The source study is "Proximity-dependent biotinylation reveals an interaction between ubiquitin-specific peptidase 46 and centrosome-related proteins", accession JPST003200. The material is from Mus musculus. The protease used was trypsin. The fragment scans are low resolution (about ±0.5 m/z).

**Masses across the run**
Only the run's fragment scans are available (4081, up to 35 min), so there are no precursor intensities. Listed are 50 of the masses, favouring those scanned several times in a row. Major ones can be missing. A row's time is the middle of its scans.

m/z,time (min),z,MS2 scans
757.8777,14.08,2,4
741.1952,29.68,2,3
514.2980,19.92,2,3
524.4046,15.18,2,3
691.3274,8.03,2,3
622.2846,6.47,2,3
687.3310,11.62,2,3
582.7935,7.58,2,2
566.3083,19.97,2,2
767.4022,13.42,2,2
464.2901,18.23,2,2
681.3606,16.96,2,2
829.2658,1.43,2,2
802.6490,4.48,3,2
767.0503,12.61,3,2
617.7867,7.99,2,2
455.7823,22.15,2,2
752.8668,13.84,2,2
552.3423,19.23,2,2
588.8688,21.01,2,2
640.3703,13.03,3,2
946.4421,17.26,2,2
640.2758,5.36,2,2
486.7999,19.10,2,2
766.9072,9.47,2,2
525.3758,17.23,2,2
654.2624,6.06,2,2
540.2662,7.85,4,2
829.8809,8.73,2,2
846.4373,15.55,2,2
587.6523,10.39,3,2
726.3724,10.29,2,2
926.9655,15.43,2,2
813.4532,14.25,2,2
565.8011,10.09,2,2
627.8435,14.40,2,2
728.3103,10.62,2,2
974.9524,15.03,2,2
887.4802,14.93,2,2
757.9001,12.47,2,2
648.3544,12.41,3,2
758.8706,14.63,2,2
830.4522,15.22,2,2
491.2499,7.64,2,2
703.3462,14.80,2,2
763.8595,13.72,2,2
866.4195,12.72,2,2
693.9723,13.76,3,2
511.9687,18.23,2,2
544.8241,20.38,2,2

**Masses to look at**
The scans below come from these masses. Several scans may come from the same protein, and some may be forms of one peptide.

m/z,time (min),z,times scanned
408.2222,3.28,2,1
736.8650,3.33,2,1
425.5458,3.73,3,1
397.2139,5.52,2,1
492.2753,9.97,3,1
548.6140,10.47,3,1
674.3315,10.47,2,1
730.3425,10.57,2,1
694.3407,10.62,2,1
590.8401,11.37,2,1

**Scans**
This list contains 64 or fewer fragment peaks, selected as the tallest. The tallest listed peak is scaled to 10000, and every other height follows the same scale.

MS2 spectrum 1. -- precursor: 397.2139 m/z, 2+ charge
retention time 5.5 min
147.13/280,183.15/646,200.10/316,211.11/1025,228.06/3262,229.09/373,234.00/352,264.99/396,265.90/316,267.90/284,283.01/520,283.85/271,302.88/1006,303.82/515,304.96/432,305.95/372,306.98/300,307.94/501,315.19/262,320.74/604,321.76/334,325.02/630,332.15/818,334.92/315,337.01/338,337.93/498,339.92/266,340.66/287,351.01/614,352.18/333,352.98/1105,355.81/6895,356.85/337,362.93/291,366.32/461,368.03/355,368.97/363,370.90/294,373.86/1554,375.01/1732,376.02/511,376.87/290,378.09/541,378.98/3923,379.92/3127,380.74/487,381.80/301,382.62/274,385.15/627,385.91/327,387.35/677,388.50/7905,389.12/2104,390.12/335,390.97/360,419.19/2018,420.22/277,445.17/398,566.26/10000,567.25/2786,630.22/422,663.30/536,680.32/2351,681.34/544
Sequences that fit:
1. LNFSGQK, high
From: WD repeat domain phosphoinositide-interacting protein 1 (Wipi1, Q8R3E3)
Matched peaks:
147.13 y1
200.10 a2
211.11 b2-NH3
228.06 b2
332.15 y3
375.01 b3
376.02 b3 isotope
388.50 precursor-H2O^2+
389.12 precursor-NH3^2+
419.19 y4
420.22 y4 isotope
445.17 b4-NH3
566.26 y5
567.25 y5 isotope
630.22 b6-NH3
663.30 y6-NH3
680.32 y6
681.34 y6 isotope

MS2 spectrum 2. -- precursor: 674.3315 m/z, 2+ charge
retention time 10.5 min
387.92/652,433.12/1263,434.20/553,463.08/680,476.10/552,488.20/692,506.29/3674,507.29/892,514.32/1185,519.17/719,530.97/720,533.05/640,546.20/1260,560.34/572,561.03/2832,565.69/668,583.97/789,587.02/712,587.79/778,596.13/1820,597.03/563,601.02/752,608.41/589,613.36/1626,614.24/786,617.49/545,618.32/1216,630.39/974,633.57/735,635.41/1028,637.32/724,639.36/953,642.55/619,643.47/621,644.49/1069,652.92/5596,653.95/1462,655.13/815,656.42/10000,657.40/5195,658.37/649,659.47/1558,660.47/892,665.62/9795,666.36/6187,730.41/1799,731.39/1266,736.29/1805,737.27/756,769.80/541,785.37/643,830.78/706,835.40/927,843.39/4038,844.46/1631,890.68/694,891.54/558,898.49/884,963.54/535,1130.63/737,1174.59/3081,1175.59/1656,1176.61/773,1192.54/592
Sequences that fit:
1. M(+15.99)ENNLALLEER, very high
From: HAUS augmin-like complex subunit 8 (Haus8, Q99L00)
Matched peaks:
433.12 y3
488.20 b4-NH3
546.20 y4
618.32 b5
659.47 y5
665.62 precursor-H2O^2+
730.41 y6
785.37 b7-NH3
843.39 y7
844.46 y7 isotope
898.49 b8-NH3

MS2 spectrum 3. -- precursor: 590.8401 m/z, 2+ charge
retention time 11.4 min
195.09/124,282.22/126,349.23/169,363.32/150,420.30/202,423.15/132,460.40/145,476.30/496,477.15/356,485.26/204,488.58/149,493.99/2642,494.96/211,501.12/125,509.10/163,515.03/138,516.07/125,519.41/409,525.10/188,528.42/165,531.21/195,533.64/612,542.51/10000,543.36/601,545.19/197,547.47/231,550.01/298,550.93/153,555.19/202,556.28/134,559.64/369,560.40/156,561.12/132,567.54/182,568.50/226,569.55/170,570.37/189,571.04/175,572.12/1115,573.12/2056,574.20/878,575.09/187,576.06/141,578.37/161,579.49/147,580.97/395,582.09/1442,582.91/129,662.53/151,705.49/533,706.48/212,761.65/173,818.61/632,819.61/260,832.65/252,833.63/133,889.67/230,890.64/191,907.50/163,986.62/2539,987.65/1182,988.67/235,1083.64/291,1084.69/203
Sequences that fit:
1. PPPAIWVATTK, very high
From: WD repeat-containing protein 48 (Wdr48, Q8BH57)
Matched peaks:
420.30 y4
476.30 b5
493.99 y9^2+
519.41 y5
542.51 y10^2+
582.09 precursor-H2O^2+
705.49 y6
706.48 y6 isotope
818.61 y7
819.61 y7 isotope
832.65 b8
833.63 b8 isotope
889.67 y8
986.62 y9
987.65 y9 isotope
1083.64 y10
1084.69 y10 isotope

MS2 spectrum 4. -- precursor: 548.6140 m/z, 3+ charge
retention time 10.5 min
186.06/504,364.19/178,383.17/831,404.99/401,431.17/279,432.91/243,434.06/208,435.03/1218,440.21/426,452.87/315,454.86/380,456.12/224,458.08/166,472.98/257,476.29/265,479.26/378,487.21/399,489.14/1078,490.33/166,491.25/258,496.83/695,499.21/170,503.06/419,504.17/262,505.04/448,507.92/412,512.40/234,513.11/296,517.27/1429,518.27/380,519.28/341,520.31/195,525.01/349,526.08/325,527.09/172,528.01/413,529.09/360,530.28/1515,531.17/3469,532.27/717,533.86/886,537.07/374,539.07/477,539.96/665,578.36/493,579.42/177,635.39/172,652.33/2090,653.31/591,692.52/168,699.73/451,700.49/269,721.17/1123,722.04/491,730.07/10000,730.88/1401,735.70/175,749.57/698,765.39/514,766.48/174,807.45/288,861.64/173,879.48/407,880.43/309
Sequences that fit:
1. GQPPVVDGELYNEVK, very high
From: Nuclear migration protein nudC (Nudc, O35685)
Matched peaks:
186.06 b2
383.17 y6^2+
440.21 b9^2+
476.29 y8^2+
479.26 b5
489.14 y4
490.33 y4 isotope
496.83 b10^2+
533.86 y9^2+
652.33 y5
653.31 y5 isotope
721.17 y13-H2O^2+ or y13-NH3^2+
730.07 y13^2+
765.39 y6
766.48 y6 isotope
879.48 b9

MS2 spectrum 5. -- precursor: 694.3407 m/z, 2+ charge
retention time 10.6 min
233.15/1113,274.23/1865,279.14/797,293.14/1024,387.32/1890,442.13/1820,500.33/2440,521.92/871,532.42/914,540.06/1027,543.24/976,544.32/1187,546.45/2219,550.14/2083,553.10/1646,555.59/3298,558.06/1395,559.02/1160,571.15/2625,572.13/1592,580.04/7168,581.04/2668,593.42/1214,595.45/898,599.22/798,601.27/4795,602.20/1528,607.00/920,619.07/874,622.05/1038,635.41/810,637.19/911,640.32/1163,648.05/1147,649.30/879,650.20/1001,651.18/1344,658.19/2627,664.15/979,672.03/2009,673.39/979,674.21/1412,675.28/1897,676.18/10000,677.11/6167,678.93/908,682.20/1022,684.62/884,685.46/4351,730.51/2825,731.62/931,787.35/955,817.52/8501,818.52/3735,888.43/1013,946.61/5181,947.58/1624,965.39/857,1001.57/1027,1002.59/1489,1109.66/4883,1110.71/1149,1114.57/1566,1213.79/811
Sequences that fit:
1. YDYESETLIVR, very high
From: Synaptotagmin-6 (Syt6, Q9R0N8)
Matched peaks:
274.23 y2
279.14 b2
387.32 y3
442.13 b3
500.33 y4
543.24 a4
553.10 b4-H2O
555.59 y9^2+
571.15 b4
601.27 y5
602.20 y5 isotope
640.32 b5-H2O
658.19 b5
685.46 precursor-H2O^2+
730.51 y6
731.62 y6 isotope
787.35 b6
817.52 y7
818.52 y7 isotope
888.43 b7
946.61 y8
947.58 y8 isotope
1001.57 b8
1109.66 y9
1110.71 y9 isotope
1114.57 b9
1213.79 b10

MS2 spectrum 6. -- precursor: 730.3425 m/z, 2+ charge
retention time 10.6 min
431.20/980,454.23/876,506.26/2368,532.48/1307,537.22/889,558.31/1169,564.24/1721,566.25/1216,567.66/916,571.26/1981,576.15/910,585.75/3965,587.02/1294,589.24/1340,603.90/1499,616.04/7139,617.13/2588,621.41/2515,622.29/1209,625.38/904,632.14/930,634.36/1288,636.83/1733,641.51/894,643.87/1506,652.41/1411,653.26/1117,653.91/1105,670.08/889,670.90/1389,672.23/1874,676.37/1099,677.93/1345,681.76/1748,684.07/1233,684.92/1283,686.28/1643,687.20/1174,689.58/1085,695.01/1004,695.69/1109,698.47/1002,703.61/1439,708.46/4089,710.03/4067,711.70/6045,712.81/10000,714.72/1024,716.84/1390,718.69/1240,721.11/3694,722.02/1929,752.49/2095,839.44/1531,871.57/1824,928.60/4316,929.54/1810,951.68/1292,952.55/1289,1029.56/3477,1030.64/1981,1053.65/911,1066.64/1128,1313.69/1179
Sequences that fit:
1. AMDITGYSDPYVK, very high
From: Synaptotagmin-6 (Syt6, Q9R0N8)
Matched peaks:
431.20 b4
571.26 b6-H2O
621.41 y5
622.29 y5 isotope
695.01 y12^2+
708.46 y6
721.11 precursor-H2O^2+
752.49 b7
839.44 b8
871.57 y7
928.60 y8
929.54 y8 isotope
1029.56 y9
1030.64 y9 isotope
1313.69 b12

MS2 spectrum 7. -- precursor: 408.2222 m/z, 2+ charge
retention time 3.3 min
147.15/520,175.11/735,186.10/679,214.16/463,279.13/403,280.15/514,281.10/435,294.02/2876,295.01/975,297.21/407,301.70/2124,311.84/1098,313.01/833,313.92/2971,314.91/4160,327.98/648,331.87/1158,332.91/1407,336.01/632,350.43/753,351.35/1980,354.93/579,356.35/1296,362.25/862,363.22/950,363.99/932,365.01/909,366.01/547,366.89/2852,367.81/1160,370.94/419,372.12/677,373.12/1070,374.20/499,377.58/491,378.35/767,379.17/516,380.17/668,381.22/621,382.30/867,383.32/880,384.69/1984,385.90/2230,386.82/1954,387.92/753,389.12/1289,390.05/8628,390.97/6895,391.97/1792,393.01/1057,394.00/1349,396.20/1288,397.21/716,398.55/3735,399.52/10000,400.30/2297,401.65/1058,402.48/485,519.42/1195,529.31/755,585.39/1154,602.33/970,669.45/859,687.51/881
Sequences that fit:
1. QGQIQNK, high
From: B-TFIID TATA-box binding protein associated factor 1 (Btaf1, E9QAE3)
Matched peaks:
147.15 y1
186.10 b2
297.21 b3-NH3
372.12 y3-NH3
389.12 y3
399.52 precursor-H2O^2+
669.45 b6
687.51 y6

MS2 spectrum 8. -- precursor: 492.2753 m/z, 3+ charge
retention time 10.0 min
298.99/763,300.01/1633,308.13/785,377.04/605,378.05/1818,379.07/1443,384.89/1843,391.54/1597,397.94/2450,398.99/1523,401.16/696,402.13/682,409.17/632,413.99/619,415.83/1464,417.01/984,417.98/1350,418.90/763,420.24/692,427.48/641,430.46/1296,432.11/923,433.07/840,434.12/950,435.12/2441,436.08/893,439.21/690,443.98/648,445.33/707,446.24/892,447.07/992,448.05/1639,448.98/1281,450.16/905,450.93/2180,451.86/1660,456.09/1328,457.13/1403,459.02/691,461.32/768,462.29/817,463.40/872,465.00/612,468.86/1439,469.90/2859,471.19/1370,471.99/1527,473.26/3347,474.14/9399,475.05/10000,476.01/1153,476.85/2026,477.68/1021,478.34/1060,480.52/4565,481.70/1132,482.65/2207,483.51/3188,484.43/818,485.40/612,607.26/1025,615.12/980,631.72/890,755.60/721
Sequences that fit:
1. LVSQVVELSSQASK, high
From: HAUS augmin-like complex subunit 8 (Haus8, Q99L00)
Matched peaks:
475.05 y9^2+
478.34 b9^2+
607.26 y6
755.60 b7

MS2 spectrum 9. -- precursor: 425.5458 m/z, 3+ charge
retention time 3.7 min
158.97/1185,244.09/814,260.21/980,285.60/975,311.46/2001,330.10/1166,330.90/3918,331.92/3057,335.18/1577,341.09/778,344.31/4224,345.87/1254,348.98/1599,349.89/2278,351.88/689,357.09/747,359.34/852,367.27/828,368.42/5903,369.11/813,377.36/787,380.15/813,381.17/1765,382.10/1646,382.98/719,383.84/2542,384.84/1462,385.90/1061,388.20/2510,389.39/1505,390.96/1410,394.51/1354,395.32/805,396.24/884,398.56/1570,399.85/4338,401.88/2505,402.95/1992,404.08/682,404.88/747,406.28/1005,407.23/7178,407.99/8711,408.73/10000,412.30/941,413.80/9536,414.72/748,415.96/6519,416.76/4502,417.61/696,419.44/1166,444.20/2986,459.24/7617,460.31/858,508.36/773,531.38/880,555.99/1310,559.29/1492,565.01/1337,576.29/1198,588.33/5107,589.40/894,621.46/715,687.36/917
Sequences that fit:
1. KDAEDQEAQLK, very high
From: Nuclear migration protein nudC (Nudc, O35685)
Matched peaks:
244.09 b2
260.21 y2
344.31 b6^2+
388.20 y3
399.85 b7-H2O^2+
408.73 b7^2+
415.96 y7^2+
444.20 b4 or b8^2+
459.24 y4
460.31 y4 isotope
508.36 b9^2+
559.29 b5
565.01 b10^2+ or y10-H2O^2+
588.33 y5
589.40 y5 isotope
687.36 b6

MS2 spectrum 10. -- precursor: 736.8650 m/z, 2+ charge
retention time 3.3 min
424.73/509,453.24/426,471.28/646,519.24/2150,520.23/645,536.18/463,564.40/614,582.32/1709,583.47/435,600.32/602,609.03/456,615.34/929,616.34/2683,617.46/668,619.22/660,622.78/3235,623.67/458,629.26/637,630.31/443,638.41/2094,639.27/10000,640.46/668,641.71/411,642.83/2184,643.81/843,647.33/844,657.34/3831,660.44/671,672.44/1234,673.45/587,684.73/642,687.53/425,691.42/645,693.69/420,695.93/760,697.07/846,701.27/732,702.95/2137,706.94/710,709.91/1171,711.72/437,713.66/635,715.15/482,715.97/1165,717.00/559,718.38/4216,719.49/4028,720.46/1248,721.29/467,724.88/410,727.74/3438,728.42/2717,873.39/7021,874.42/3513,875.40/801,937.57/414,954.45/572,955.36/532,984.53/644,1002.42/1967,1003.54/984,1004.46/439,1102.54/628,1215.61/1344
Sequences that fit:
1. EKNVEPEQPSTSK, very high
From: Cell death regulator Aven (Aven, Q9D9K3)
Matched peaks:
453.24 b4-H2O
471.28 b4
519.24 y5
520.23 y5 isotope
582.32 b5-H2O
583.47 b5-H2O isotope
600.32 b5
629.26 y6-H2O
647.33 y6
672.44 y12^2+
727.74 precursor-H2O^2+
873.39 y8
874.42 y8 isotope
954.45 b8
984.53 y9-H2O
1002.42 y9
1003.54 y9 isotope
1215.61 y11

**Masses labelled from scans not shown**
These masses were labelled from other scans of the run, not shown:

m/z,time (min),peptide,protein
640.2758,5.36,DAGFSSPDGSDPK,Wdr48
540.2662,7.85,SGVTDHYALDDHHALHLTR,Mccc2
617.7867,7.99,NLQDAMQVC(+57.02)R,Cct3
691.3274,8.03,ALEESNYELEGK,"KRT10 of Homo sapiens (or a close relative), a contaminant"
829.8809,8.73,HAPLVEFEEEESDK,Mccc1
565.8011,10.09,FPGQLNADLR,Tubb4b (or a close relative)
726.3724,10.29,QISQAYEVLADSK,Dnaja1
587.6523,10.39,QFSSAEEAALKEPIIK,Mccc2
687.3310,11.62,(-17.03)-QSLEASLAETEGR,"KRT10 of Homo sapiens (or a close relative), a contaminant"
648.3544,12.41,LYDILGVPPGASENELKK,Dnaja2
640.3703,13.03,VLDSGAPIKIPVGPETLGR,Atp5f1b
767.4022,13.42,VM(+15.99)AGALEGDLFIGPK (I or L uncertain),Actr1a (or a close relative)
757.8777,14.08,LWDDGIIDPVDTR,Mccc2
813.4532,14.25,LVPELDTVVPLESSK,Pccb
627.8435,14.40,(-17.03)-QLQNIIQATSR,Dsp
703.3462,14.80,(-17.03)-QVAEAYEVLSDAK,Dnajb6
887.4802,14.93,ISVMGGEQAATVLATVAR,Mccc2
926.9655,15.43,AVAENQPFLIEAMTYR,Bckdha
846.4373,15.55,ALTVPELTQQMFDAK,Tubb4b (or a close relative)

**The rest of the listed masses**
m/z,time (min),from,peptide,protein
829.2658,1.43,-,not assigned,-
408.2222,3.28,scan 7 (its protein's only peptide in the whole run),QGQIQNK,Btaf1 (rests on one peptide)
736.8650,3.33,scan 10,EKNVEPEQPSTSK,Aven
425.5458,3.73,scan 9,KDAEDQEAQLK,Nudc
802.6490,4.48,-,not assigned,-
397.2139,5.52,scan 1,LNFSGQK,Wipi1
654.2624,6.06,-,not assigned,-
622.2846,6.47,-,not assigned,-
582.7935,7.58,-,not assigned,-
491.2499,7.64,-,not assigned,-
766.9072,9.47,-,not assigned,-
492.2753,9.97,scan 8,LVSQVVELSSQASK,Haus8
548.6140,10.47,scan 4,GQPPVVDGELYNEVK,Nudc
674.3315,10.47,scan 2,M(+15.99)ENNLALLEER,Haus8
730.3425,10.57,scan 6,AMDITGYSDPYVK,Syt6
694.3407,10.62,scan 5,YDYESETLIVR,Syt6
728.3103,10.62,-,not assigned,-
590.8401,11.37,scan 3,PPPAIWVATTK,Wdr48
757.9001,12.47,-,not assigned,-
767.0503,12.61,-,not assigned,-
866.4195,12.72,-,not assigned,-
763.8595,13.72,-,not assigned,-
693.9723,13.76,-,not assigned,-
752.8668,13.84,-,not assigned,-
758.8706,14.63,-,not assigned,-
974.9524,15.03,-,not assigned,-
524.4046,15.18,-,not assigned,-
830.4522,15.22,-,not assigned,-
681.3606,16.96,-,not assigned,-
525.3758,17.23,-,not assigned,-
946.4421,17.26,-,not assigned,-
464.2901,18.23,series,"likely a PEG-type polymer or detergent, in a series 44.026 Da apart in neutral mass",-
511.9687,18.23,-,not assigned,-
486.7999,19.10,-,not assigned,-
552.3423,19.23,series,"likely a PEG-type polymer or detergent, in a series 44.026 Da apart in neutral mass",-
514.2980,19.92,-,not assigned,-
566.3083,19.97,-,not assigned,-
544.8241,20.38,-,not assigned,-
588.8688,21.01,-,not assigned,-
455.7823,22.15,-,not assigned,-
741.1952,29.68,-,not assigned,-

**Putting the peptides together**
- Scans 2 and 8: 2 peptides of HAUS augmin-like complex subunit 8 (Haus8, Q99L00). These scans cover residues 163-173 and 325-338 of its 373 residues.
- Scans 4 and 9: 2 peptides of Nuclear migration protein nudC (Nudc, O35685). These scans cover residues 123-133 and 214-228 of its 332 residues.
- Scans 5 and 6: 2 peptides of Synaptotagmin-6 (Syt6, Q9R0N8). These scans cover residues 240-250 and 391-403 of its 511 residues.